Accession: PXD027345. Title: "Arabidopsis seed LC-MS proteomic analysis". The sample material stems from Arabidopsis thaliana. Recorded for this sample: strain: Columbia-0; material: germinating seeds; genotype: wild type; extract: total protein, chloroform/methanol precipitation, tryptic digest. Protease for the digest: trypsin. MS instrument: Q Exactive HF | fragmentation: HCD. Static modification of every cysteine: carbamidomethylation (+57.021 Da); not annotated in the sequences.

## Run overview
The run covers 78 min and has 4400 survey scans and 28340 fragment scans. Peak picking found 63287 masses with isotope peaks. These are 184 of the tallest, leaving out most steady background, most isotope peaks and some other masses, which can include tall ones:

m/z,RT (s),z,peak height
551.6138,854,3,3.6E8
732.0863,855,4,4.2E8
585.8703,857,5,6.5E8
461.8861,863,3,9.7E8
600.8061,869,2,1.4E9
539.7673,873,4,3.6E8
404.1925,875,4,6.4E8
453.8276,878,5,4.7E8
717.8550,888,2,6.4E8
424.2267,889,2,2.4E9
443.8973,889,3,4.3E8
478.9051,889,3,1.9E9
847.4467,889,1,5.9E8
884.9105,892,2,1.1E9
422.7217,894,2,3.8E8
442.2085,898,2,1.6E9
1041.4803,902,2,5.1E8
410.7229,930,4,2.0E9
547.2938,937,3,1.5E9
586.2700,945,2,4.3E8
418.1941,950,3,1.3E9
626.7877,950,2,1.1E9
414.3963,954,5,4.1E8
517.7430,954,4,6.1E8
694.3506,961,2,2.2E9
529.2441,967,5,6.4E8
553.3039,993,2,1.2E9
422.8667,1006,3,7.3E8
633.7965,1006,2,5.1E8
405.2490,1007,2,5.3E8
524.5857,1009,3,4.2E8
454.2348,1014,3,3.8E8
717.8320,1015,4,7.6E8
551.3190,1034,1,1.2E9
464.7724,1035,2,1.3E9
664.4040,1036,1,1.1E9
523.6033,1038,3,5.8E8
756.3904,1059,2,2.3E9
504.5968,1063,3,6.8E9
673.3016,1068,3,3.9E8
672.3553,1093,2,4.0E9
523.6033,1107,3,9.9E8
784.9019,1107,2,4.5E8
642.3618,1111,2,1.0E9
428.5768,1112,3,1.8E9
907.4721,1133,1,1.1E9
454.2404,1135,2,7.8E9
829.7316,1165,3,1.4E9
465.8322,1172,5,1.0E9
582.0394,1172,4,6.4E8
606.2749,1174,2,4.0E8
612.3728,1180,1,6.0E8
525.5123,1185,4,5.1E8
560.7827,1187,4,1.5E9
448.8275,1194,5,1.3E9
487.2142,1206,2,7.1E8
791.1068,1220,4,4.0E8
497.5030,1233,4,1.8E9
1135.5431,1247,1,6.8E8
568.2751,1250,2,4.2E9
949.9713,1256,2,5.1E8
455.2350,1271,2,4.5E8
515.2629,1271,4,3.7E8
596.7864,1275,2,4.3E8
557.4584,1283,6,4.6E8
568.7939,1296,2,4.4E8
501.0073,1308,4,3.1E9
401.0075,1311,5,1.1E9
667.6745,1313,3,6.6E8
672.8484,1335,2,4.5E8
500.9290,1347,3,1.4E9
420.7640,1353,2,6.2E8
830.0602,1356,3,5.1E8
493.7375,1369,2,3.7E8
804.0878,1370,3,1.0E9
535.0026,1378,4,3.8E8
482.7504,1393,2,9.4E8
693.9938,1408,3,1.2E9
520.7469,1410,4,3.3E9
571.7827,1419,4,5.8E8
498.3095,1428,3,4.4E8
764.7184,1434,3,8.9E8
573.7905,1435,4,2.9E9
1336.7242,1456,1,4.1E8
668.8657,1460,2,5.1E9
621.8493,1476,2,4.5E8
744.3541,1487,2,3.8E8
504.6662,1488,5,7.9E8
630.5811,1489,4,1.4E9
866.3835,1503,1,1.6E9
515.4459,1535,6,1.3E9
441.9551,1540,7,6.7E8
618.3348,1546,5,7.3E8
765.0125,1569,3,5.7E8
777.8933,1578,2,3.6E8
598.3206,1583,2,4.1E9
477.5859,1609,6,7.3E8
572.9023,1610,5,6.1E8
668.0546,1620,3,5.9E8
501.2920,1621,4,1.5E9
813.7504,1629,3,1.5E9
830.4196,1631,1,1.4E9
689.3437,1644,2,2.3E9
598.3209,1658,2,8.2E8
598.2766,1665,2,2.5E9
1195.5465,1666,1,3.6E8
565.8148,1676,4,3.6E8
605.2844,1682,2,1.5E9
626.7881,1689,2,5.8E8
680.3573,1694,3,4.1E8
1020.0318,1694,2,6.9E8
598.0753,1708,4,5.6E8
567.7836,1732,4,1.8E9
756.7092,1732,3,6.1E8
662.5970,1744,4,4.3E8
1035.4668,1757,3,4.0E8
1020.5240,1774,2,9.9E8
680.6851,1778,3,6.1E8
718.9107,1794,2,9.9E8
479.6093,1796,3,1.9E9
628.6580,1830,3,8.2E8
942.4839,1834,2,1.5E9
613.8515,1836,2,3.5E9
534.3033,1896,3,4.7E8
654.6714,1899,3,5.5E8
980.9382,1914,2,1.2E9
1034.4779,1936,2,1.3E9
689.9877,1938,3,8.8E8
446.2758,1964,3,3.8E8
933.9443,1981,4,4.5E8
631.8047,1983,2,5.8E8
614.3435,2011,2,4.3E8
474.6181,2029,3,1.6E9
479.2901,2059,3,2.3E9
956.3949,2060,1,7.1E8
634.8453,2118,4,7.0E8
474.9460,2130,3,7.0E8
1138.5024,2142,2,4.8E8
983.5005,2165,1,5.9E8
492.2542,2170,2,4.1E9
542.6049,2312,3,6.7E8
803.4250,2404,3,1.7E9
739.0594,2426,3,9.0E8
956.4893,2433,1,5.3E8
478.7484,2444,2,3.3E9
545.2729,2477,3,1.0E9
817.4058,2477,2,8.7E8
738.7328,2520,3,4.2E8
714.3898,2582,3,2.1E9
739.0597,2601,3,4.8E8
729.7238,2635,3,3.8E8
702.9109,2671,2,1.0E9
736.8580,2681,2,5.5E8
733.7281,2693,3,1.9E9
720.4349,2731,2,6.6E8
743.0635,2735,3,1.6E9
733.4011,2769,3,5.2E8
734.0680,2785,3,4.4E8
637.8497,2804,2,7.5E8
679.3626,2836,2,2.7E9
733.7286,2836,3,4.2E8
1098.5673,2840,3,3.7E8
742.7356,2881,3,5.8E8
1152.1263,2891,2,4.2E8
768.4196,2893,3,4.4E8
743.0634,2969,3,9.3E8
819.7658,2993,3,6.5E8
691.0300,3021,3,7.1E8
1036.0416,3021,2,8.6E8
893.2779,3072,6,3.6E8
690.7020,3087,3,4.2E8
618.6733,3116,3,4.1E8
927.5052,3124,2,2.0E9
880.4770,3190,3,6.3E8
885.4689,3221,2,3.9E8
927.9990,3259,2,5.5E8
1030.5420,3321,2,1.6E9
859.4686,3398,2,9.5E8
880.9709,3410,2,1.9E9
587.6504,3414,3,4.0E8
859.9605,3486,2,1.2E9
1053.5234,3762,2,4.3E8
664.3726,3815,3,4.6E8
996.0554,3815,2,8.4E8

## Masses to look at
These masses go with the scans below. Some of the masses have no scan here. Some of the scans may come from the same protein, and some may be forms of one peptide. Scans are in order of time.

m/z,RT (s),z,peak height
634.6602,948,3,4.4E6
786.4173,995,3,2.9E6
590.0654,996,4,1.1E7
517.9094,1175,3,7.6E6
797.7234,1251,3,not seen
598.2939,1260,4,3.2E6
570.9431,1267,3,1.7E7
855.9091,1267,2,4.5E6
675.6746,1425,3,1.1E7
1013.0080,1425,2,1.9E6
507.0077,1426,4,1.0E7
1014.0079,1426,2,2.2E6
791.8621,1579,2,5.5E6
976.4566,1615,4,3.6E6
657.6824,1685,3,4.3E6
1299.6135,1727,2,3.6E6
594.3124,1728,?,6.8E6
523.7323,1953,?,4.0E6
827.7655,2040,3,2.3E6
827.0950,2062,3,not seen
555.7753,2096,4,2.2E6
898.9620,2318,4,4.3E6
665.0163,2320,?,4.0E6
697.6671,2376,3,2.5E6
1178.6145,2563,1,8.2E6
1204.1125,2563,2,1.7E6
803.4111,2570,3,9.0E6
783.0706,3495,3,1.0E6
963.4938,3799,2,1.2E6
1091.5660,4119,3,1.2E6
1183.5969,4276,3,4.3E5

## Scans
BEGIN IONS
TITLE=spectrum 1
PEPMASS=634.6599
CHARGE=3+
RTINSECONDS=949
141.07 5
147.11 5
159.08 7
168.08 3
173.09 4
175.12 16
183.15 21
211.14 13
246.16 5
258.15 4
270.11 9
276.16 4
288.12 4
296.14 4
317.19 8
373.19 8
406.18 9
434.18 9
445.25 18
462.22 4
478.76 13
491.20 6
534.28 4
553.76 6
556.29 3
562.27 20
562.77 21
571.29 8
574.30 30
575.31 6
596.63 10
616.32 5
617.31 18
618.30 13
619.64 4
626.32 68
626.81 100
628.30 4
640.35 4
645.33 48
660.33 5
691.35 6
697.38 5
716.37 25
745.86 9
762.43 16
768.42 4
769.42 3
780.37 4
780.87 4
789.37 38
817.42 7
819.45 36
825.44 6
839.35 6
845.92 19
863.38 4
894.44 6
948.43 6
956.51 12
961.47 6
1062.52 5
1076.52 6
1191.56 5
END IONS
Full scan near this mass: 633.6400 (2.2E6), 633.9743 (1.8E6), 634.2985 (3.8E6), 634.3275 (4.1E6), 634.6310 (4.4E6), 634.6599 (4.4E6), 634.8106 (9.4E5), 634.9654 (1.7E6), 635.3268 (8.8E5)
Peak assignments:
147.11  y1
183.15  a2
211.14  b2
258.15  y2-H2O
276.16  y2
462.22  y4
596.63  y18^3+
660.33  y12^2+
745.86  y15^2+
780.37  y16-H2O^2+
780.87  y16-NH3^2+
789.37  y16^2+
845.92  y17^2+
894.44  y18^2+
948.43  y8
1076.52  y9
Likeliest peptide: LPLSGGGSGVKETQQGEEK with an M+1 precursor
Est. probability: 99%
Protein: Low-temperature-induced 65 kDa protein (LTI65, Q04980)

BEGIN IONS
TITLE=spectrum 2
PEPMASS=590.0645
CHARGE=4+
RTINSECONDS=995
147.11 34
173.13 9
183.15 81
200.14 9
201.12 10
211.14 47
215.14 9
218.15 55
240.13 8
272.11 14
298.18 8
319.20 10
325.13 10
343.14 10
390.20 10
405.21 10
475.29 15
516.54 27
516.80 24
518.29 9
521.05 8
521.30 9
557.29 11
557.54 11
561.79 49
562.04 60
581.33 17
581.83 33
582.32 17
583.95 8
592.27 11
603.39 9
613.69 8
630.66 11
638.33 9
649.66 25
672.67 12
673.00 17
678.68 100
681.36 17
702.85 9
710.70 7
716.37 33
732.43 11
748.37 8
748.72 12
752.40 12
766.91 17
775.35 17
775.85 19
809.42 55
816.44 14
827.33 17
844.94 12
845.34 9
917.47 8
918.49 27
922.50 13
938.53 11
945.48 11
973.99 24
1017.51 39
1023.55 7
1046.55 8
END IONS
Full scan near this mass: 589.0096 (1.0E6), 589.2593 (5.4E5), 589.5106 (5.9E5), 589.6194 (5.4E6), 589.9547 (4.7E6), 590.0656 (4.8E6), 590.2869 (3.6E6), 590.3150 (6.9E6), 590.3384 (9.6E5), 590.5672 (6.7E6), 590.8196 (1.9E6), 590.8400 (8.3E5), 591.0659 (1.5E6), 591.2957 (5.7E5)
Peak assignments:
147.11  y1
183.15  a2
200.14  y2-H2O
201.12  y2-NH3
211.14  b2
218.15  y2
298.18  internal-PLS
319.20  y3
475.29  y5
561.79  y23^4+
562.04  y23^4+ isotope
582.32  b7
603.39  y6
630.66  y19^3+
638.33  y12^2+
649.66  y20^3+
678.68  y21^3+
702.85  y13^2+
716.37  y22^3+
732.43  y7
748.72  y23^3+
766.91  y14^2+
816.44  y15^2+
844.94  y16^2+
918.49  y9
945.48  y19^2+
973.99  y20^2+
1017.51  y21^2+
1046.55  y10
Likeliest peptide: LPLSGGGSGVKETQQGEEKGVTAK
Est. probability: 99%
Protein: Low-temperature-induced 65 kDa protein (LTI65, Q04980)

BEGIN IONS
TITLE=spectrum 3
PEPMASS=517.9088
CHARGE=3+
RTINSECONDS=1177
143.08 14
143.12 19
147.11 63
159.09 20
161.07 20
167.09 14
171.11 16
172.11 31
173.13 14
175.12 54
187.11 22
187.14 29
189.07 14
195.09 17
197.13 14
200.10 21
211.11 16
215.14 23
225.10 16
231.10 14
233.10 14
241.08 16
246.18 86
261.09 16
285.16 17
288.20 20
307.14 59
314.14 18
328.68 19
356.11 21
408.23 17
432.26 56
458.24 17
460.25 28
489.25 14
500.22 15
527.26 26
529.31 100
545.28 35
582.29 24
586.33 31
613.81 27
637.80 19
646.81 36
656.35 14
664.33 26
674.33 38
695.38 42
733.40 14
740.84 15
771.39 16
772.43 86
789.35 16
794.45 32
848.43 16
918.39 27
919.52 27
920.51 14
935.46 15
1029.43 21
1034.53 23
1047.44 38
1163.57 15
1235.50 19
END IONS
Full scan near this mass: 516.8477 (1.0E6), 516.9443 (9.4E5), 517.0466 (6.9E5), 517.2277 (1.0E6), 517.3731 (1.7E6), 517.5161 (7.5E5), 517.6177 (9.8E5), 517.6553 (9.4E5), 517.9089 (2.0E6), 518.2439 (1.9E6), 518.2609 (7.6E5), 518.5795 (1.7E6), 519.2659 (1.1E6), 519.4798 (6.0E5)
Peak assignments:
147.11  y1
246.18  y2
460.25  y8^2+
527.26  internal-PTRGD
582.29  y10^2+
637.80  y11-H2O^2+
646.81  y11^2+
740.84  y13^2+
772.43  y7
1034.53  y9
1163.57  y10
Likeliest peptide: AGMEEDFPTRGDVK
Est. probability: 99%
Protein: Low-temperature-induced 65 kDa protein (LTI65, Q04980)

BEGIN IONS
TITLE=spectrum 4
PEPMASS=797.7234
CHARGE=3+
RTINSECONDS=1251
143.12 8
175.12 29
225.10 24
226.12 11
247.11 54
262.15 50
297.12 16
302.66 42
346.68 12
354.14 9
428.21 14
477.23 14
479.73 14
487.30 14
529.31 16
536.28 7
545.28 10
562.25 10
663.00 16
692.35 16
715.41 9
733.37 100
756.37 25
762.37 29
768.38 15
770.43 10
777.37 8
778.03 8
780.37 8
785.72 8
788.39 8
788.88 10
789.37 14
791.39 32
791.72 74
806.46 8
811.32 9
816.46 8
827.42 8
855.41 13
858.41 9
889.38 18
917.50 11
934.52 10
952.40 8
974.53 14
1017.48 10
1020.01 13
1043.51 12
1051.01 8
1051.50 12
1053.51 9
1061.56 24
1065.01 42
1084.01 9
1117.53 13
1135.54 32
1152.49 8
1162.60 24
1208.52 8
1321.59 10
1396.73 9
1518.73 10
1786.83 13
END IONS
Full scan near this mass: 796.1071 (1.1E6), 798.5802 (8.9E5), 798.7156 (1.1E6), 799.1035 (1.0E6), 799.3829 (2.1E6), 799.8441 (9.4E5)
Peak assignments:
175.12  y1
262.15  y2
302.66  y5^2+
346.68  b6^2+
428.21  b7^2+
477.23  y8^2+
692.35  b6
768.38  y14^2+
791.39  prec-H2O^3+
791.72  prec-NH3^3+
827.42  a7
855.41  b7
1017.48  y18^2+
1065.01  b19^2+
1117.53  y20^2+
1152.49  y10-NH3
1518.73  y14-NH3
1786.83  b16
Likeliest peptide: REAPTHYPLGVSEFSDRGESR with an M+1 precursor
Est. probability: 90%
Protein: Low-temperature-induced 65 kDa protein (LTI65, Q04980)

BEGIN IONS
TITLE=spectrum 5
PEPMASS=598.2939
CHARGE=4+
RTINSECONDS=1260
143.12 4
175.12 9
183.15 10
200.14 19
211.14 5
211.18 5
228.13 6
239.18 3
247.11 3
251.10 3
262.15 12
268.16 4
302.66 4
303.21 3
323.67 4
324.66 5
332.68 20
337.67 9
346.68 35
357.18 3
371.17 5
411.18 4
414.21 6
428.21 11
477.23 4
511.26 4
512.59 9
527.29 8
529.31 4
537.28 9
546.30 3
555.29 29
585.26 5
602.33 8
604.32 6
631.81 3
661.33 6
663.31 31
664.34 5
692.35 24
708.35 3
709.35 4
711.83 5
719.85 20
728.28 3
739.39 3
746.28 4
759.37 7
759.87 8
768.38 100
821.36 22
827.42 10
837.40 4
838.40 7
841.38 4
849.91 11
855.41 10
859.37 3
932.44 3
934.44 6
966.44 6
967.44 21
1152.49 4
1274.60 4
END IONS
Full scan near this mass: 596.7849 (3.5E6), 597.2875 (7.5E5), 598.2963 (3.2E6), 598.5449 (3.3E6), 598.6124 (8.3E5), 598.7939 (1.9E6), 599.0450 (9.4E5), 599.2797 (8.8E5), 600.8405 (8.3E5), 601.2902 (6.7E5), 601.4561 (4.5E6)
Peak assignments:
175.12  y1
183.15  internal-PL-CO
211.14  internal-PL
262.15  y2
268.16  internal-PLG
302.66  y5^2+
337.67  b6-H2O^2+
346.68  b6^2+
428.21  b7^2+
477.23  y8^2+
512.59  y14^3+
527.29  a5
537.28  b5-H2O
555.29  b5
585.26  y10^2+
604.32  y5
663.31  y12^2+
692.35  b6
719.85  y13^2+
759.37  y14-H2O^2+
759.87  y14-NH3^2+
768.38  y14^2+
827.42  a7
837.40  b7-H2O
849.91  y15^2+
855.41  b7
1152.49  y10-NH3
Likeliest peptide: REAPTHYPLGVSEFSDRGESR
Est. probability: 99%
Protein: Low-temperature-induced 65 kDa protein (LTI65, Q04980)

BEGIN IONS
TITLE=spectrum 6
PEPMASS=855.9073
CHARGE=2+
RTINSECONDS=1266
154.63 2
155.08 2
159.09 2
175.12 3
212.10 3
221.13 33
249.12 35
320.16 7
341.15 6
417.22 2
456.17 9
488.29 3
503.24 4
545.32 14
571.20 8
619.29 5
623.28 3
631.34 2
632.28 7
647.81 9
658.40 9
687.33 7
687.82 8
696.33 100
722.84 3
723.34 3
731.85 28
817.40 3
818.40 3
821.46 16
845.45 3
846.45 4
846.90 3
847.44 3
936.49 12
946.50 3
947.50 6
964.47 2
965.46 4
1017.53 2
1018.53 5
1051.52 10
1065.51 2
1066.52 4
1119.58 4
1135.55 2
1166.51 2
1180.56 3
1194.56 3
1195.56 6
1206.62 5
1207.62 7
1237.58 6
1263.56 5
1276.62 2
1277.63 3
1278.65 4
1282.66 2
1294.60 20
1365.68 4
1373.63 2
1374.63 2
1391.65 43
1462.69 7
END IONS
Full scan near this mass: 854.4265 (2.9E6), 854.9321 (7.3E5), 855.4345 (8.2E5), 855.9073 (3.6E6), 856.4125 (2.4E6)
Peak assignments:
212.10  internal-PGG
221.13  a2
249.12  b2
320.16  b3
341.15  internal-PGGE
456.17  internal-PGGED
488.29  y4
545.32  y5
571.20  internal-PGGEDD
619.29  y11^2+
647.81  y12^2+
658.40  y6
687.33  y13-H2O^2+
687.82  y13-NH3^2+
696.33  y13^2+
722.84  y14-H2O^2+
723.34  y14-NH3^2+
731.85  y14^2+
821.46  y7
846.90  prec-H2O^2+
936.49  y8
1051.52  y9
1166.51  b11
1180.56  y10
1237.58  y11
1294.60  y12
1374.63  y13-NH3
1391.65  y13
1462.69  y14
Likeliest peptide: TFAPGGEDDYLGGQRK
Est. probability: 99%
Protein: Low-temperature-induced 65 kDa protein (LTI65, Q04980)

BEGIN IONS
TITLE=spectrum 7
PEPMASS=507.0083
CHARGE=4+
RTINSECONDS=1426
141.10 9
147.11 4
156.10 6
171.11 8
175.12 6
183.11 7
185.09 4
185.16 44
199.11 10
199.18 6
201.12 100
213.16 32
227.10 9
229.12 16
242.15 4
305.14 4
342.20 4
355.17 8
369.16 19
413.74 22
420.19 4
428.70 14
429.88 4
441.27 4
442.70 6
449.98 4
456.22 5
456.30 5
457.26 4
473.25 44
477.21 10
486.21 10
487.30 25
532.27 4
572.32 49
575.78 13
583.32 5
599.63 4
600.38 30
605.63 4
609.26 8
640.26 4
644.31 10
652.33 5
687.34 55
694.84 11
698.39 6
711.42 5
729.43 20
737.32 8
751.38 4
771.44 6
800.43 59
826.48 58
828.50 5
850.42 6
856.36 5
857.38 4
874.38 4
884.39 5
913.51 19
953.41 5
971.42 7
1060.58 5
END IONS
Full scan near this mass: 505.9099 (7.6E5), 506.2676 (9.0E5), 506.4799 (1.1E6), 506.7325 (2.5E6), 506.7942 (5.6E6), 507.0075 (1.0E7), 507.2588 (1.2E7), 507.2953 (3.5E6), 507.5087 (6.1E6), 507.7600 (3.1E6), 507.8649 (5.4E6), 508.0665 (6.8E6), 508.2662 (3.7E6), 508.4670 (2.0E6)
Peak assignments:
147.11  y1
201.12  a2
229.12  b2
413.74  y7^2+
449.98  y16^4+
457.26  y8^2+
487.30  y4
583.32  internal-PELSR
599.63  y16^3+
600.38  y5
609.26  internal-PTGTHD
711.42  y6-H2O
729.43  y6
826.48  y7
850.42  y15^2+
913.51  y8
1060.58  y9
Likeliest peptide: DLPTGTHDQFSPELSRPK
Est. probability: 99%
Protein: Low-temperature-induced 65 kDa protein (LTI65, Q04980)

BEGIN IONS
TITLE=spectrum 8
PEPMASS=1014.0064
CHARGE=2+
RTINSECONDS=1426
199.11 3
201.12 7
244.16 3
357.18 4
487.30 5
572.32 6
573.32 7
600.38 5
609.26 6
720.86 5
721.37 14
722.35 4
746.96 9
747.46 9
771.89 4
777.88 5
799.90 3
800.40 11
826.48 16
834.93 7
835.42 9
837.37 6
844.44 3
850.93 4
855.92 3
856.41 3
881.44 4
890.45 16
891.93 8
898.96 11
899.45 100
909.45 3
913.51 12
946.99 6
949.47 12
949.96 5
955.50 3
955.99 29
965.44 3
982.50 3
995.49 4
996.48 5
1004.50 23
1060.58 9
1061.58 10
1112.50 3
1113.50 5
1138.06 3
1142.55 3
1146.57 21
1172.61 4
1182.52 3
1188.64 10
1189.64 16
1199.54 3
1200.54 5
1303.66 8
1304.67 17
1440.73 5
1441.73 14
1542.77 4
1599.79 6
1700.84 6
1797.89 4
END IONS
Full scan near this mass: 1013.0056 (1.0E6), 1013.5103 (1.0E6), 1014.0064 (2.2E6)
Peak assignments:
199.11  internal-PT
201.12  a2
244.16  y2
357.18  internal-PTGT
487.30  y4
600.38  y5
721.37  y12^2+
722.35  b7
771.89  y13^2+
800.40  y14^2+
826.48  y7
837.37  b8
850.93  y15^2+
890.45  y16-H2O^2+
891.93  b16^2+
899.45  y16^2+
913.51  y8
946.99  y17-H2O^2+
955.99  y17^2+
1004.50  prec-H2O^2+
1060.58  y9
1061.58  y9 isotope
1113.50  b10
1172.61  y10-NH3
1182.52  b11-H2O
1189.64  y10
1200.54  b11
1304.67  y11
1441.73  y12
1542.77  y13
1599.79  y14
1700.84  y15
1797.89  y16
Likeliest peptide: DLPTGTHDQ(deam)FSPELSRPK with an M+1 precursor
Est. probability: 85%
Protein: Low-temperature-induced 65 kDa protein (LTI65, Q04980)

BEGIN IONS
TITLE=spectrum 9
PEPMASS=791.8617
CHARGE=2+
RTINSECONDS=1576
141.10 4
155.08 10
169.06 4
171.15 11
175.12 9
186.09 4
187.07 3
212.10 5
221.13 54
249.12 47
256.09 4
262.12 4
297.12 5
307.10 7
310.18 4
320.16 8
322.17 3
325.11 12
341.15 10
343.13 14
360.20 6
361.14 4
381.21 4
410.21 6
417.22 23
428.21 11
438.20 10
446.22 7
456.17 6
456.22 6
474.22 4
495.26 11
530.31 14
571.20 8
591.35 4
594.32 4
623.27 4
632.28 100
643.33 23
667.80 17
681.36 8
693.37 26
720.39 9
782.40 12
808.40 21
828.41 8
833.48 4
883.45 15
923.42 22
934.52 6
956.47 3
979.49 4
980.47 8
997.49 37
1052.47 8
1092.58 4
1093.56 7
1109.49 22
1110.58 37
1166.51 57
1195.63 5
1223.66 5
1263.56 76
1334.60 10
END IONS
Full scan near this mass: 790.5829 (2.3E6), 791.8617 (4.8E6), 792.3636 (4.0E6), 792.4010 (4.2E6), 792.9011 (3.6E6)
Compared with scan 6, this peptide measures about 128.09 Da lighter. The peaks in common include scan 6's b2, b3 and b11. Shifted by that mass: scan 6's y4 to 360.20 (y3 here), y6 to 530.31 (y5 here), y7 to 693.37 (y6 here), y8 to 808.40 (y7 here), y9 to 923.42 (y8 here).
Peak assignments:
155.08  internal-PG
175.12  y1
186.09  internal-GQ
212.10  internal-PGG
221.13  a2
249.12  b2
320.16  b3
341.15  internal-PGGE
360.20  y3
456.17  internal-PGGED
530.31  y5
571.20  internal-PGGEDD
623.27  y12-H2O^2+
632.28  y12^2+
667.80  y13^2+
693.37  y6
808.40  y7
923.42  y8
1052.47  y9
1109.49  y10
1166.51  b11
1263.56  y12
1334.60  y13
Likeliest peptide: TFAPGGEDDYLGGQR
Est. probability: 99%
Protein: Low-temperature-induced 65 kDa protein (LTI65, Q04980)
Probable second peptide in the scan: EGSSIINTTSVNAYK, 2+, precursor 792.40. Ions: b2 187.07, y2 310.18, b4 361.14, y3 381.21, b5 474.22, y4 495.26, y5 594.32, y6 681.36, y7 782.40, y8 883.45, y9 997.49, y10 1110.58, y11 1223.66

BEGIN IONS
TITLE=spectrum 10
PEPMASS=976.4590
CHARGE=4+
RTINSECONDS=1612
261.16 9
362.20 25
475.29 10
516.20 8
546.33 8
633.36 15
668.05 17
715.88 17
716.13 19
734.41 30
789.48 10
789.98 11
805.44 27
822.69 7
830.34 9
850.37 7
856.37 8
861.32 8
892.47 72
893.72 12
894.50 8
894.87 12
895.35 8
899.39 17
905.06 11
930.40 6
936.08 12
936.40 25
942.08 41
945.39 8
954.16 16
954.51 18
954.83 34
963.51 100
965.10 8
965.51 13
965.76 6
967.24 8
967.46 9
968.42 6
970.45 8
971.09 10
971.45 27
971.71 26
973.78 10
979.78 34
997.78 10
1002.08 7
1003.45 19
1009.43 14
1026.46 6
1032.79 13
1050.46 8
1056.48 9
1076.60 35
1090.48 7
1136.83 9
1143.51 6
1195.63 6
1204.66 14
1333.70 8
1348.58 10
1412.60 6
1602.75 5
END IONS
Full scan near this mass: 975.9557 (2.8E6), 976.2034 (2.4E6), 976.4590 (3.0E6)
Peak assignments:
261.16  y2
362.20  y3
475.29  y4
516.20  b4
546.33  y5
633.36  y6
734.41  y7
805.44  y8
822.69  b21^3+
830.34  b14^2+
856.37  b22^3+
861.32  b7
892.47  y9
894.87  b15^2+
899.39  b23^3+
942.08  b24^3+
945.39  b16^2+
963.51  y10
971.45  prec-NH3^4+
971.71  prec-NH3^4+ isotope
979.78  b25^3+
1003.45  b26^3+
1009.43  b17^2+
1076.60  y11
1090.48  b9
1204.66  y12
1333.70  y13
1348.58  b23^2+
1412.60  b24^2+
Likeliest peptide: ERDDSEETKDESTHETKPSTYTEQLASATSAITNK with an M+3 precursor
Est. probability: 99%
Protein: Low-temperature-induced 65 kDa protein (LTI65, Q04980)

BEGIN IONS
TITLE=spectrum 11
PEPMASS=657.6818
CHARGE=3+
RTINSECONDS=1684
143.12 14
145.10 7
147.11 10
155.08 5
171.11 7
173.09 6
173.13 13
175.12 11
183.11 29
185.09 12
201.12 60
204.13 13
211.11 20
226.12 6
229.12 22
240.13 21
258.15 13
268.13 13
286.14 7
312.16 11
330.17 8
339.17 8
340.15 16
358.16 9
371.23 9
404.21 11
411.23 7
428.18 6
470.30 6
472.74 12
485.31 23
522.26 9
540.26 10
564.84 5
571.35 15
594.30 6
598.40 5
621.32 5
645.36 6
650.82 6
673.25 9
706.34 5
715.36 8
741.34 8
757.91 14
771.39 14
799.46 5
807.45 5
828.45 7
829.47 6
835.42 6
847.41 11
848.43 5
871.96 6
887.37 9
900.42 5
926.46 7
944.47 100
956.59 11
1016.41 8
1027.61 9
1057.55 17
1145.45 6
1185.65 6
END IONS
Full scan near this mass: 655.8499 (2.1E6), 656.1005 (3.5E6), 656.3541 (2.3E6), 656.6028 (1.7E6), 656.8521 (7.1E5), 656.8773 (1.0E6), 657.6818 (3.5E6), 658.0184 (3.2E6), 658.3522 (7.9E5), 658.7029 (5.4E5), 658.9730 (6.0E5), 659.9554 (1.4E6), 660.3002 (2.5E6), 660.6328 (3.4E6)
Peak assignments:
147.11  y1
185.09  internal-PS
201.12  a2
204.13  y2
211.11  b2-H2O
229.12  b2
240.13  internal-EK-H2O
258.15  internal-EK
330.17  a3
340.15  b3-H2O
358.16  b3
371.23  internal-EKI
404.21  y4
428.18  internal-PSDQ
470.30  internal-VEKI
472.74  y9^2+
540.26  b5-H2O
645.36  y6
757.91  y14^2+
807.45  y15^2+
847.41  y8
871.96  y16^2+
926.46  y9-H2O
944.47  y9
1057.55  y10
1185.65  y11
Likeliest peptide: EVEVTVEKIPSDQIAEGK
Est. probability: 99%
Protein: Low-temperature-induced 65 kDa protein (LTI65, Q04980)

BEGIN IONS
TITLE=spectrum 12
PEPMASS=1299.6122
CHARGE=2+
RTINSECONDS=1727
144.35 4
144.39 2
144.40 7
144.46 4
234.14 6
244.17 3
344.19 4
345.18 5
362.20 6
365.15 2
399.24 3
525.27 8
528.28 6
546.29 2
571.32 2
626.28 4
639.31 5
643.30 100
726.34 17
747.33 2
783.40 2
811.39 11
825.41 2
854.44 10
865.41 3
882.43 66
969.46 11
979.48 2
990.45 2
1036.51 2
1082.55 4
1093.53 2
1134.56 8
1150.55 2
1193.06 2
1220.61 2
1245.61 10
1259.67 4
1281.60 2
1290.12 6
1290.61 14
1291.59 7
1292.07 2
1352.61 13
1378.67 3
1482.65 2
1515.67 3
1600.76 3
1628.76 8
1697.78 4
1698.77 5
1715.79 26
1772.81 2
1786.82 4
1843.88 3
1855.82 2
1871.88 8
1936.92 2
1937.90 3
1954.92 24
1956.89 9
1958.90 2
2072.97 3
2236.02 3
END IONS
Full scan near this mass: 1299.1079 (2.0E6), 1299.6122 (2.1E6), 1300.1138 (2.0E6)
Peak assignments:
234.14  y2
344.19  y3-H2O
345.18  y3-NH3
362.20  y3
365.15  internal-SNY
399.24  b3
525.27  y4
528.28  b4
626.28  b5-NH3
639.31  y5
643.30  b5
726.34  y6
783.40  a7
811.39  b7
825.41  y7
854.44  a8
865.41  b8-NH3
882.43  b8
969.46  y9
979.48  b9
1036.51  b10
1082.55  y10
1093.53  b11
1150.55  b12
1245.61  y11
1290.61  prec-NH3^2+
1352.61  b14
1515.67  b15
1600.76  a16
1628.76  b16
1697.78  b17-H2O
1698.77  b17-NH3
1715.79  b17
1772.81  b18
1786.82  y18
1843.88  a19
1871.88  b19
1937.90  y20-NH3
1954.92  y20
1958.90  b20
2072.97  b21
2236.02  b22
Likeliest peptide: RLEEDPAAPGGGSDYLSGVSNYQSK with an M+1 precursor
Est. probability: 99%
Protein: Low-temperature-induced 65 kDa protein (LTI65, Q04980)

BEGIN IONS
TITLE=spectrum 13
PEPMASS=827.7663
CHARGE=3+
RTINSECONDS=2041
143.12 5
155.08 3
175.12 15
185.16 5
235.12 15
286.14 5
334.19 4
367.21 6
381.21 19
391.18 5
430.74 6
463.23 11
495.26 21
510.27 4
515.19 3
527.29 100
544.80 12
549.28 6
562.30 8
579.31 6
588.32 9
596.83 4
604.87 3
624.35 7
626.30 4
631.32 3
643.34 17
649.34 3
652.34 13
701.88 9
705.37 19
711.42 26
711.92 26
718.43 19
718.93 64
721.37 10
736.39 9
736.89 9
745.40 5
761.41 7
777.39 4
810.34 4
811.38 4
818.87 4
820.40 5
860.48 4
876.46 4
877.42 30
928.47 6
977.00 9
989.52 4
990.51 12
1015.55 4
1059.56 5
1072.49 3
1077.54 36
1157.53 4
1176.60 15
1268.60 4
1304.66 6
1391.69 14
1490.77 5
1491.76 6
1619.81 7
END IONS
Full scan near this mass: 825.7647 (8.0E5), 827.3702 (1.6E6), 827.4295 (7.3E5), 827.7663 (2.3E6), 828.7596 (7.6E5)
Peak assignments:
175.12  y1
235.12  internal-PH
286.14  internal-IGD
334.19  internal-PHV
381.21  b7^2+
430.74  b8^2+
463.23  internal-PHVE
495.26  b9^2+
510.27  b5-NH3
527.29  b5
544.80  b10^2+
549.28  y4
562.30  internal-PHVEV
579.31  b11-H2O^2+
588.32  b11^2+
624.35  b6
631.32  y5-NH3
643.34  b12-H2O^2+
652.34  b12^2+
701.88  b13^2+
705.37  y6
736.39  b14-H2O^2+
736.89  b14-H2O^2+ isotope
761.41  b7
820.40  y7
877.42  y8
928.47  y17^2+
977.00  y18^2+
989.52  b9
990.51  y9
1077.54  y10
1176.60  y11
1304.66  y12
1391.69  y13
1490.77  y14
1491.76  y14 isotope
1619.81  y15
Likeliest peptide: RLAADPHVEVSQVSIGDGVTLCR with an M+2 precursor
Est. probability: 99%
Protein: S-adenosyl-L-methionine-dependent methyltransferases superfamily protein (At1g24735, F4IAT4)

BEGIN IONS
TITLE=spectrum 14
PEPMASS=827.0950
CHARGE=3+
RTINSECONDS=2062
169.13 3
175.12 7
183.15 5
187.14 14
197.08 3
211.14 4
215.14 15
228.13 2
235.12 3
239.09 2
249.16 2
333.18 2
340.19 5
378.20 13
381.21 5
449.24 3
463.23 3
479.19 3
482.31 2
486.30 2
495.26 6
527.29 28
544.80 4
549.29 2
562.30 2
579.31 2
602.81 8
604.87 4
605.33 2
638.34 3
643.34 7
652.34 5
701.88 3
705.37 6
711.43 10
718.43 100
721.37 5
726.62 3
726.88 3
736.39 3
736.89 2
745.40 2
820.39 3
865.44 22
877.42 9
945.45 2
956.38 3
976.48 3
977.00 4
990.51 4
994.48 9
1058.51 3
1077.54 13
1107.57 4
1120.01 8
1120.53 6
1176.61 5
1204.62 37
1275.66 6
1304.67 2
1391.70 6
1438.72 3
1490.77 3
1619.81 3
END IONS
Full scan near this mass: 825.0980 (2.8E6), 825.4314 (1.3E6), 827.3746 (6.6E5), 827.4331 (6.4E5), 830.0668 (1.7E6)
Peak assignments:
175.12  y1
381.21  b7^2+
463.23  internal-PHVE
495.26  b9^2+
527.29  b5
544.80  b10^2+
562.30  internal-PHVEV
579.31  b11-H2O^2+
643.34  b12-H2O^2+
652.34  b12^2+
701.88  b13^2+
705.37  y6
736.39  b14-H2O^2+
736.89  b14-NH3^2+
820.39  y7
877.42  y8
977.00  y18^2+
990.51  y9
1077.54  y10
1176.61  y11
1304.67  y12
1391.70  y13
1490.77  y14
1619.81  y15
Likeliest peptide: RLAADPHVEVSQVSIGDGVTLCR
Est. probability: 99%
Protein: S-adenosyl-L-methionine-dependent methyltransferases superfamily protein (At1g24735, F4IAT4)
Probable second peptide in the scan: TLYAPIEPYSSGNLK, 2+, precursor 826.93. Ions: b2 215.14, b3 378.20, b4 449.24, y6 605.33, y8 865.44, y9 994.48, y10 1107.57, y11 1204.62, y12 1275.66, y13 1438.72

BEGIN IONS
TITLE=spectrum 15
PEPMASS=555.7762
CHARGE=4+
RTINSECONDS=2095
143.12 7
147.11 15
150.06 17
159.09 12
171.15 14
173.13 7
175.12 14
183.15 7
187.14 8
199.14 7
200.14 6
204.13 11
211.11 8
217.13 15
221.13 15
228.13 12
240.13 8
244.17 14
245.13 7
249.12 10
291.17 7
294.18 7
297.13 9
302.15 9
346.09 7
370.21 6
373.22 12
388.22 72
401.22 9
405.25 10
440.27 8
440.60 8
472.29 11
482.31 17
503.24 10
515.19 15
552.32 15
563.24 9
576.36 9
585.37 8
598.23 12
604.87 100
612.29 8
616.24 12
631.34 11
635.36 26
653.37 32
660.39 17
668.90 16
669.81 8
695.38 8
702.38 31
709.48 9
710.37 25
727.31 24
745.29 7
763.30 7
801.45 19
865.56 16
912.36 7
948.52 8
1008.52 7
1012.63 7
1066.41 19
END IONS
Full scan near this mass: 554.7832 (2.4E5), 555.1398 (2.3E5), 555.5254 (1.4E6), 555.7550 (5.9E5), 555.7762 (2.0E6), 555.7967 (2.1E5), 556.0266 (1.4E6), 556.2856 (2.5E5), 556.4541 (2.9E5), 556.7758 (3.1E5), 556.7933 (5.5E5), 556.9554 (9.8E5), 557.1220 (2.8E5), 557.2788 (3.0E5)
Peak assignments:
147.11  y1
204.13  y2
291.17  y3
346.09  internal-DDD
370.21  y4-H2O
388.22  y4
405.25  b3
503.24  y5
552.32  b4
612.29  y11^2+
631.34  y6
635.36  b5-H2O
653.37  b5
669.81  y12^2+
702.38  y7
727.31  y13^2+
801.45  y8
948.52  y9
Likeliest peptide: KYIFTIDDDCFVAKDPSGK with an M+1 precursor
Est. probability: 99%
Protein: UDP-arabinopyranose mutase 1 (RGP1, Q9SRT9) (or a close relative)

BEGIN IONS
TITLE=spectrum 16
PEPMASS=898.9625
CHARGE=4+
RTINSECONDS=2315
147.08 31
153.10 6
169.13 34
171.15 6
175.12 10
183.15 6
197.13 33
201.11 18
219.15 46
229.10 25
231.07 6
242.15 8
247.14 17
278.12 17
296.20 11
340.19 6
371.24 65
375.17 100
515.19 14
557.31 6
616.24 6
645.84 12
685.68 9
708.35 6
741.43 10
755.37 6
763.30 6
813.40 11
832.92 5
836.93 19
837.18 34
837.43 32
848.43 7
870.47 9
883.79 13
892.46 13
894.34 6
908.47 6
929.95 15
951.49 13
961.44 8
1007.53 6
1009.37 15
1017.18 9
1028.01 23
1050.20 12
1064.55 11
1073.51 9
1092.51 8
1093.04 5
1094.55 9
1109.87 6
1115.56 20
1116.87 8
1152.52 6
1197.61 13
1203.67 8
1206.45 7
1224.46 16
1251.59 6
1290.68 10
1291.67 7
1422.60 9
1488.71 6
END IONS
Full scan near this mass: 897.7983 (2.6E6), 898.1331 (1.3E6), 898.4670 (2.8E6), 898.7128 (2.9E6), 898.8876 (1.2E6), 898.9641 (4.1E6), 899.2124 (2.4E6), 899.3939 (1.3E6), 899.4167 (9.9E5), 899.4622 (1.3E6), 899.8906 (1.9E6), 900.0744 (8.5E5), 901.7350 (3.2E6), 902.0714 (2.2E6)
Peak assignments:
175.12  y1
219.15  a2
247.14  b2
296.20  internal-PVV
340.19  internal-PIE
371.24  y3
557.31  y5
685.68  y19^3+
708.35  y13^2+
741.43  y7
836.93  y31^4+
837.18  y31^4+ isotope
837.43  y31^4+ 2nd isotope
870.47  y8
929.95  y17^2+
1007.53  y9
1017.18  y28^3+
1028.01  y19^2+
1050.20  y29^3+
1064.55  y10
1115.56  y31^3+
1197.61  prec^3+
Likeliest peptide: VFPVVSSDHTKPIEPVSLQDTSYGHEALADPVR with an M+2 precursor
Est. probability: 90%
Protein: Low-temperature-induced 65 kDa protein (LTI65, Q04980)

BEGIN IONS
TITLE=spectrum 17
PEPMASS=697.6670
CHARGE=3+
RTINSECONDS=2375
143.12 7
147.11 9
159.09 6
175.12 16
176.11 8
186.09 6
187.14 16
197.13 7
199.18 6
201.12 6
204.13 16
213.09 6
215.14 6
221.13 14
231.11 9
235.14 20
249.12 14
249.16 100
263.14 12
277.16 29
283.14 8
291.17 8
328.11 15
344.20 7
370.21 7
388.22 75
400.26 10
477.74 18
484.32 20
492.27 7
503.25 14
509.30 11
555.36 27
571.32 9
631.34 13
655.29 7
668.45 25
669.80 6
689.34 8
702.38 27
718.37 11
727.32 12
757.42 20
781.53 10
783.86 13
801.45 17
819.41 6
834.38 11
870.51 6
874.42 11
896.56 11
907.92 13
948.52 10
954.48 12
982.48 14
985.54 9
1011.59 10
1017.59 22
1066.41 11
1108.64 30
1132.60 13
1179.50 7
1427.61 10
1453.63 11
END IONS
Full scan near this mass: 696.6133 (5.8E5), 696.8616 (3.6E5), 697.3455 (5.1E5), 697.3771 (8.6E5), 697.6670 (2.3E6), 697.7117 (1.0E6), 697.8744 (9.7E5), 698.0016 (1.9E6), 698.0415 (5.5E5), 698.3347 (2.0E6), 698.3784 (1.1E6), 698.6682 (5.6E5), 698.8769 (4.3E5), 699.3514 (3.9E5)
Peak assignments:
147.11  y1
187.14  internal-TI-CO
197.13  internal-TI-H2O
204.13  y2
213.09  internal-DP
215.14  internal-TI
221.13  internal-FT-CO
231.11  internal-FT-H2O
249.12  internal-FT
249.16  a2
277.16  b2
291.17  y3
370.21  y4-H2O
388.22  y4
503.25  y5
631.34  y6
669.80  y12^2+
702.38  y7
727.32  y13^2+
783.86  y14^2+
801.45  y8
834.38  y15^2+
907.92  y16^2+
948.52  y9
1453.63  y13
Likeliest peptide: YIFTIDDDCFVAKDPSGK
Est. probability: 99%
Protein: UDP-arabinopyranose mutase 1 (RGP1, Q9SRT9) (or a close relative)
Probable second peptide in the scan: RGNFKDTYPDDLLAPVLR, 3+, precursor 697.38. Ions: y1 175.12, y4 484.32, y5 555.36, y6 668.45, b6 718.37, y7 781.53, b7 819.41, y8 896.56, b8 982.48, y9 1011.59, y10 1108.64

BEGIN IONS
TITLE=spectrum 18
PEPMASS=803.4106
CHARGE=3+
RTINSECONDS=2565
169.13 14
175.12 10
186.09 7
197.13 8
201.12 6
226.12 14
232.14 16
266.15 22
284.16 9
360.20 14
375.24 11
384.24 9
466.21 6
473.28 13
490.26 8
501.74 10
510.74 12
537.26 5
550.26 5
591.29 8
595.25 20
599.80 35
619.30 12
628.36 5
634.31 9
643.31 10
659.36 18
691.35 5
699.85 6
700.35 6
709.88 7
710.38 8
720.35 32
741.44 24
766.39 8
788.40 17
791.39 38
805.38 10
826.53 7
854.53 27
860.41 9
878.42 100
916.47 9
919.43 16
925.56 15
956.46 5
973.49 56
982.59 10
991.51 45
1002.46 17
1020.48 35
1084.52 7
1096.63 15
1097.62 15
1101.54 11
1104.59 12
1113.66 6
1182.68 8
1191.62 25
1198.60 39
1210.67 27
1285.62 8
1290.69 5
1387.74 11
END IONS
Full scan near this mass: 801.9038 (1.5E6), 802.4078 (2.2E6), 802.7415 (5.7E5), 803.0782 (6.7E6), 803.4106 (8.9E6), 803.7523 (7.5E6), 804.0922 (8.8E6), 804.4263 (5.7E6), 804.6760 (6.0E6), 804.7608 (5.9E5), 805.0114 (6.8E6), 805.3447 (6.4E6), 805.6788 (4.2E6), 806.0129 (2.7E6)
Peak assignments:
169.13  internal-PV-CO
175.12  y1
197.13  internal-PV
201.12  internal-SL
266.15  internal-PVS-H2O
284.16  internal-PVS
375.24  y3
466.21  b4
490.26  y4
501.74  b9-H2O^2+
510.74  b9^2+
550.26  b10-H2O^2+
595.25  b5
599.80  b11-H2O^2+
619.30  y5
643.31  b12-H2O^2+
699.85  b13-H2O^2+
700.35  b13-H2O^2+ isotope
720.35  y6
791.39  y7
805.38  b7
860.41  y8-H2O
878.42  y8
919.43  b8
973.49  y9-H2O
991.51  y9
1002.46  b9-H2O
1020.48  b9
1104.59  y10
1191.62  y11
1285.62  b12-H2O
1290.69  y12
1387.74  y13
Likeliest peptide: EAHQEPLNTPVSLLSATEDVTR with an M+1 precursor
Est. probability: 99%
Protein: Low-temperature-induced 65 kDa protein (LTI65, Q04980)

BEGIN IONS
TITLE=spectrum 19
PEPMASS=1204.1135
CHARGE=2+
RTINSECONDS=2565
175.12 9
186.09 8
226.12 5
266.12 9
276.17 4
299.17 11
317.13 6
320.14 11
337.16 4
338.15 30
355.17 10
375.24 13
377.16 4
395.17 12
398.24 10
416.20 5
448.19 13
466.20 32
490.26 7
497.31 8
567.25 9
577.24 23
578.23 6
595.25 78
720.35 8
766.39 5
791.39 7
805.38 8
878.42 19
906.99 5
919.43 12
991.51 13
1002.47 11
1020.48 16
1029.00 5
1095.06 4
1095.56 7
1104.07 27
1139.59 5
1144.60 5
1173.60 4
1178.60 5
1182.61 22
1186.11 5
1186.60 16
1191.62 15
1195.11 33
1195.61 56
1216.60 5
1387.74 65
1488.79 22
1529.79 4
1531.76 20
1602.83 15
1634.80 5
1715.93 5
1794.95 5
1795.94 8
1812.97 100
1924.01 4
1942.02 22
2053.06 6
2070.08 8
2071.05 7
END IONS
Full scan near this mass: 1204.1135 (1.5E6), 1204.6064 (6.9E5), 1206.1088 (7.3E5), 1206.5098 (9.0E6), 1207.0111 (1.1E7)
Peak assignments:
175.12  y1
266.12  internal-HQ
276.17  y2
320.14  b3-H2O
337.16  internal-AHQ
338.15  b3
375.24  y3
377.16  internal-HQE-H2O
395.17  internal-HQE
448.19  b4-H2O
466.20  b4
490.26  y4
567.25  a5
577.24  b5-H2O
595.25  b5
720.35  y6
791.39  y7
805.38  b7
878.42  y8
906.99  y17^2+
919.43  b8
991.51  y9
1002.47  b9-H2O
1020.48  b9
1095.06  y20-H2O^2+
1095.56  y20-NH3^2+
1104.07  y20^2+
1139.59  y21^2+
1191.62  y11
1195.11  prec-H2O^2+
1195.61  prec-NH3^2+
1216.60  b11
1387.74  y13
1488.79  y14
1529.79  b14
1602.83  y15
1715.93  y16
1794.95  y17-H2O
1795.94  y17-NH3
1812.97  y17
1924.01  y18-H2O
1942.02  y18
2053.06  y19-NH3
2070.08  y19
Likeliest peptide: EAHQEPLNTPVSLLSATEDVTR
Est. probability: 99%
Protein: Low-temperature-induced 65 kDa protein (LTI65, Q04980)

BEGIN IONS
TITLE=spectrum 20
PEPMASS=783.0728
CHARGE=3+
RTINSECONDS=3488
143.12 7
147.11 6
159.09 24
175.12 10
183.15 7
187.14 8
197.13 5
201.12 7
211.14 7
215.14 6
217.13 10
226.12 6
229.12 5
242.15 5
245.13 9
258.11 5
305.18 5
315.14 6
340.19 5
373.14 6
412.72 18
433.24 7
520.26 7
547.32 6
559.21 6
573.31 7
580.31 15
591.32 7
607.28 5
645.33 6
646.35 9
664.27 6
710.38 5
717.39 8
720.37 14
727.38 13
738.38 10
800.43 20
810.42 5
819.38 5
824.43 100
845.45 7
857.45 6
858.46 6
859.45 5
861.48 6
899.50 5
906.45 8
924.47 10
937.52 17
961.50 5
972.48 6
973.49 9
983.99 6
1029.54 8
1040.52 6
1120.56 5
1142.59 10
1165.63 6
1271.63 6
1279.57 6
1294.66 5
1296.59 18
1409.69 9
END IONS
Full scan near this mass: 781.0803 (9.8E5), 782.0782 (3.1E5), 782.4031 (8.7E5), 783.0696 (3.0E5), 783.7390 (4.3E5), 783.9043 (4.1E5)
Peak assignments:
147.11  y1
159.09  imm(W)
183.15  internal-IP-CO
201.12  y2-NH3
211.14  internal-IP
217.13  internal-PF-CO
229.12  internal-DI
245.13  internal-PF
258.11  internal-QE
305.18  y3
315.14  internal-WQ
373.14  internal-QED
412.72  y7^2+
433.24  y4
520.26  internal-PFFQ
559.21  internal-WQED
573.31  b5-H2O
580.31  y5
591.32  b5
710.38  a6
720.37  b6-H2O
727.38  y6
738.38  b6
810.42  b13^2+
824.43  y7
906.45  b7-H2O
924.47  b7
937.52  y8
1165.63  y10
1279.57  b10-NH3
1294.66  y11
1296.59  b10
1409.69  b11
Likeliest peptide: EYKGIFWQEDIIPFFQSAK with an M+1 precursor
Est. probability: 99%
Protein: UDP-arabinopyranose mutase 1 (RGP1, Q9SRT9)

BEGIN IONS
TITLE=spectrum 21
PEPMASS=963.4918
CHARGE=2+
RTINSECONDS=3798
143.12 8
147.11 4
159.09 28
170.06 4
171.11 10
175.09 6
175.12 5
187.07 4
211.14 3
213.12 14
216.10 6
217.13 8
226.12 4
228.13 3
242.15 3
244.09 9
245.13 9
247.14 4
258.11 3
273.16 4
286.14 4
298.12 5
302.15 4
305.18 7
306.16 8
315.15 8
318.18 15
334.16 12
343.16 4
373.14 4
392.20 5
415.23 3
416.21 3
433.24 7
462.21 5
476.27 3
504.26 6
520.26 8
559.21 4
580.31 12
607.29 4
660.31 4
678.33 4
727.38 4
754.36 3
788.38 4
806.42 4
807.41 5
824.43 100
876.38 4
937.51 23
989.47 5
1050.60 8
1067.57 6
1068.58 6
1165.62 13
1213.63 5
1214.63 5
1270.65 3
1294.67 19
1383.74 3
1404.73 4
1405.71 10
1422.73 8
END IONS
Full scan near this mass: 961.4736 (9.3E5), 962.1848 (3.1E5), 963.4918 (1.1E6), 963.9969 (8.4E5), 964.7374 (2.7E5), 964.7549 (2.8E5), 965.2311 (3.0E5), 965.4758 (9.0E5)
Peak assignments:
143.12  a2
147.11  y1
159.09  imm(W)
171.11  b2
211.14  internal-IP
216.10  internal-QS
217.13  internal-PF-CO
245.13  internal-PF
258.11  internal-QE
305.18  y3
306.16  internal-FW-CO
315.15  internal-WQ
318.18  b3
334.16  internal-FW
373.14  internal-QED
392.20  internal-PFF
415.23  y4-H2O
416.21  y4-NH3
433.24  y4
462.21  internal-FWQ
476.27  a4
504.26  b4
520.26  internal-PFFQ
559.21  internal-WQED
580.31  y5
607.29  internal-PFFQS
678.33  internal-PFFQSA
727.38  y6
806.42  y7-H2O
807.41  y7-NH3
824.43  y7
876.38  b7
937.51  y8
989.47  b8
1050.60  y9
1165.62  y10
1294.67  y11
1404.73  y12-H2O
1405.71  y12-NH3
1422.73  y12
Likeliest peptide: GIFWQEDIIPFFQSAK
Est. probability: 99%
Protein: UDP-arabinopyranose mutase 1 (RGP1, Q9SRT9)

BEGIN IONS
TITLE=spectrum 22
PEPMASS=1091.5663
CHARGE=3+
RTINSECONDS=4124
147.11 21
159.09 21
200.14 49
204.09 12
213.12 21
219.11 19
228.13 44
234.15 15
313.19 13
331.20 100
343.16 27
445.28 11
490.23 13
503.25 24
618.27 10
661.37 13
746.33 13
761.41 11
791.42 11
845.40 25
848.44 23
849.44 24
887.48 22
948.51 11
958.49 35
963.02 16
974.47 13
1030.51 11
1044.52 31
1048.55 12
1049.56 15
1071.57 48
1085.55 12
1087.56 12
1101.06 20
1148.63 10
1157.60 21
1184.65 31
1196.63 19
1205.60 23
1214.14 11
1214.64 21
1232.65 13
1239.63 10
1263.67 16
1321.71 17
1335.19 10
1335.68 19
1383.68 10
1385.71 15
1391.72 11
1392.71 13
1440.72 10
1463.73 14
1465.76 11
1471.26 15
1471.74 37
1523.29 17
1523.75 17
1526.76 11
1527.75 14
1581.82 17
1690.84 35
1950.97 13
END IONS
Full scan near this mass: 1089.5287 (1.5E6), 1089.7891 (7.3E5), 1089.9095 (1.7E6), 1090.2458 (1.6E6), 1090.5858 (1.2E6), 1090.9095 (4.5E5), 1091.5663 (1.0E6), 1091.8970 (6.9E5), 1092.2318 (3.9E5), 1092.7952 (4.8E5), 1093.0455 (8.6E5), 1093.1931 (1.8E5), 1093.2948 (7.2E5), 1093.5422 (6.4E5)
Peak assignments:
147.11  y1
159.09  imm(W)
200.14  a2
228.13  b2
234.15  y2
313.19  y3-H2O
331.20  y3
343.16  b3
490.23  b4
503.25  y5
618.27  y6
661.37  y12^2+
746.33  y7
791.42  y14^2+
845.40  y8
958.49  y9
1044.52  b16^2+
1071.57  y10
1085.55  prec-NH3^3+
1101.06  b17^2+
1157.60  b18^2+
1184.65  y11
1196.63  y20-NH3^2+
1214.14  b19^2+
1214.64  b19^2+ isotope
1263.67  b20^2+
1321.71  y12
1335.19  y22^2+
1391.72  y23^2+
1581.82  y14
1690.84  b13
1950.97  b15
Likeliest peptide: NLDFLEMWRPFLQPYHLIIVQDGDPSK with an M+1 precursor
Est. probability: 99%
Protein: UDP-arabinopyranose mutase 1 (RGP1, Q9SRT9) (or a close relative)

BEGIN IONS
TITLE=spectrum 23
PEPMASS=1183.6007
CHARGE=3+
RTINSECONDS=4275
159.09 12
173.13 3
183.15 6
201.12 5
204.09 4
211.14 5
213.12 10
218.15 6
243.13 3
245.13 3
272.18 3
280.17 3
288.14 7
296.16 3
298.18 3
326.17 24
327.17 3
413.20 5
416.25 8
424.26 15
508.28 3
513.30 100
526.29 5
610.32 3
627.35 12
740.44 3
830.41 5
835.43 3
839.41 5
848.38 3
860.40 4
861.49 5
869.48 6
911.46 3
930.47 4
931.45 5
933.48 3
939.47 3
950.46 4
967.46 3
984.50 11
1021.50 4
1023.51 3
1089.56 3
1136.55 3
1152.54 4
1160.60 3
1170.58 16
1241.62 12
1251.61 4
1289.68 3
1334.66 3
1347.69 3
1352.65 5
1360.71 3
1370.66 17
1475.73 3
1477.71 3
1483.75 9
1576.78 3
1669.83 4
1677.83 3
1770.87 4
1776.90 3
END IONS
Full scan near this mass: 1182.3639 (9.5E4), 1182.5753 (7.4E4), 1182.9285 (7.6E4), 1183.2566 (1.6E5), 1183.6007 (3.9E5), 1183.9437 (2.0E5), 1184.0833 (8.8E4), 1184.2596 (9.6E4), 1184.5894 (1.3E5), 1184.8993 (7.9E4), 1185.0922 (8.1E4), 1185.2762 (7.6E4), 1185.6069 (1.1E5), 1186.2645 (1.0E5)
Peak assignments:
159.09  imm(W)
173.13  a2
183.15  internal-PI-CO
201.12  b2
211.14  internal-PI
218.15  y2
280.17  b3-H2O
288.14  internal-TW
296.16  internal-PPT
298.18  b3
326.17  internal-PID
413.20  internal-SPID
416.25  y4
424.26  internal-PPTK
508.28  b5-H2O
513.30  y5
526.29  b5
610.32  y6-NH3
627.35  y6
830.41  b15-H2O^2+
839.41  b15^2+
869.48  y8
930.47  b17-H2O^2+
933.48  b8
939.47  b17^2+
967.46  y9-NH3
984.50  y9
1023.51  b18-H2O^2+
1170.58  y10
1241.62  y11
1289.68  b11
1352.65  y12-H2O
1360.71  b12
1370.66  y12
1475.73  b13
1483.75  y13
1669.83  y14
1677.83  b15
1770.87  y15
1776.90  b16
Likeliest peptide: LSPIDPYFDKLADAMVTWIEAWDELNPPTKA with an M+2 precursor
Est. probability: 99%
Protein: UDP-arabinopyranose mutase 1 (RGP1, Q9SRT9)

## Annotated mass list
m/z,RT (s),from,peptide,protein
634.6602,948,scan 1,LPLSGGGSGVKETQQGEEK with an M+1 precursor,LTI65
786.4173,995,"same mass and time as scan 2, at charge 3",LPLSGGGSGVKETQQGEEKGVTAK,LTI65
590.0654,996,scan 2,LPLSGGGSGVKETQQGEEKGVTAK,LTI65
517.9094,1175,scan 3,AGMEEDFPTRGDVK,LTI65
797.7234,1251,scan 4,REAPTHYPLGVSEFSDRGESR with an M+1 precursor,LTI65
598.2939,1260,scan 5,REAPTHYPLGVSEFSDRGESR,LTI65
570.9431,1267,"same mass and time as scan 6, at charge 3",TFAPGGEDDYLGGQRK,LTI65
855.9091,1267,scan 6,TFAPGGEDDYLGGQRK,LTI65
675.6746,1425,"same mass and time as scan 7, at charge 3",DLPTGTHDQFSPELSRPK,LTI65
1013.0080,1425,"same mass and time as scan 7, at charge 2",DLPTGTHDQFSPELSRPK,LTI65
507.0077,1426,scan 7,DLPTGTHDQFSPELSRPK,LTI65
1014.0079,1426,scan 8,DLPTGTHDQ(deam)FSPELSRPK with an M+1 precursor,LTI65
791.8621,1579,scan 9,TFAPGGEDDYLGGQR,LTI65
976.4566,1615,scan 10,ERDDSEETKDESTHETKPSTYTEQLASATSAITNK with an M+3 precursor,LTI65
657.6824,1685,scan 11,EVEVTVEKIPSDQIAEGK,LTI65
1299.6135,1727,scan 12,RLEEDPAAPGGGSDYLSGVSNYQSK with an M+1 precursor,LTI65
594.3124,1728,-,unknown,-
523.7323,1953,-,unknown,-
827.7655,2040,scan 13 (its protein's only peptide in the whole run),RLAADPHVEVSQVSIGDGVTLCR with an M+2 precursor,S-adenosyl-L-methionine-dependent methyltransferases superfamily protein (F4IAT4) (rests on one peptide)
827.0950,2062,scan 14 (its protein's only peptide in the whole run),RLAADPHVEVSQVSIGDGVTLCR,S-adenosyl-L-methionine-dependent methyltransferases superfamily protein (F4IAT4) (rests on one peptide)
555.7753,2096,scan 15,KYIFTIDDDCFVAKDPSGK with an M+1 precursor,RGP1 (or a close relative)
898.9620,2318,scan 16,VFPVVSSDHTKPIEPVSLQDTSYGHEALADPVR with an M+2 precursor,LTI65
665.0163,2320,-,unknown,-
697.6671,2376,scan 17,YIFTIDDDCFVAKDPSGK,RGP1 (or a close relative)
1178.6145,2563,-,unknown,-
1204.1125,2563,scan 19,EAHQEPLNTPVSLLSATEDVTR,LTI65
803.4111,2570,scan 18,EAHQEPLNTPVSLLSATEDVTR with an M+1 precursor,LTI65
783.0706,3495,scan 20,EYKGIFWQEDIIPFFQSAK with an M+1 precursor,RGP1
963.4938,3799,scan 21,GIFWQEDIIPFFQSAK,RGP1
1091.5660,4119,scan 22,NLDFLEMWRPFLQPYHLIIVQDGDPSK with an M+1 precursor,RGP1 (or a close relative)
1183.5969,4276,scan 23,LSPIDPYFDKLADAMVTWIEAWDELNPPTKA with an M+2 precursor,RGP1

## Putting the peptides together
- Scans 1, 2, 3, 4, 5, 6, 7, 8, 9, 10, 11, 12, 16, 18 and 19: 12 peptides of Low-temperature-induced 65 kDa protein (LTI65, Q04980). These scans cover residues 119-151, 162-220, 228-252, 323-336, 344-396, 464-487 and 526-543 of its 619 residues.
- Scans 15, 17, 20, 21, 22 and 23: 6 peptides of UDP-arabinopyranose mutase 1 (RGP1, Q9SRT9). These scans cover residues 31-57, 104-122, 286-304 and 327-357 of its 357 residues. 3 of the peptides could also come from a close relative.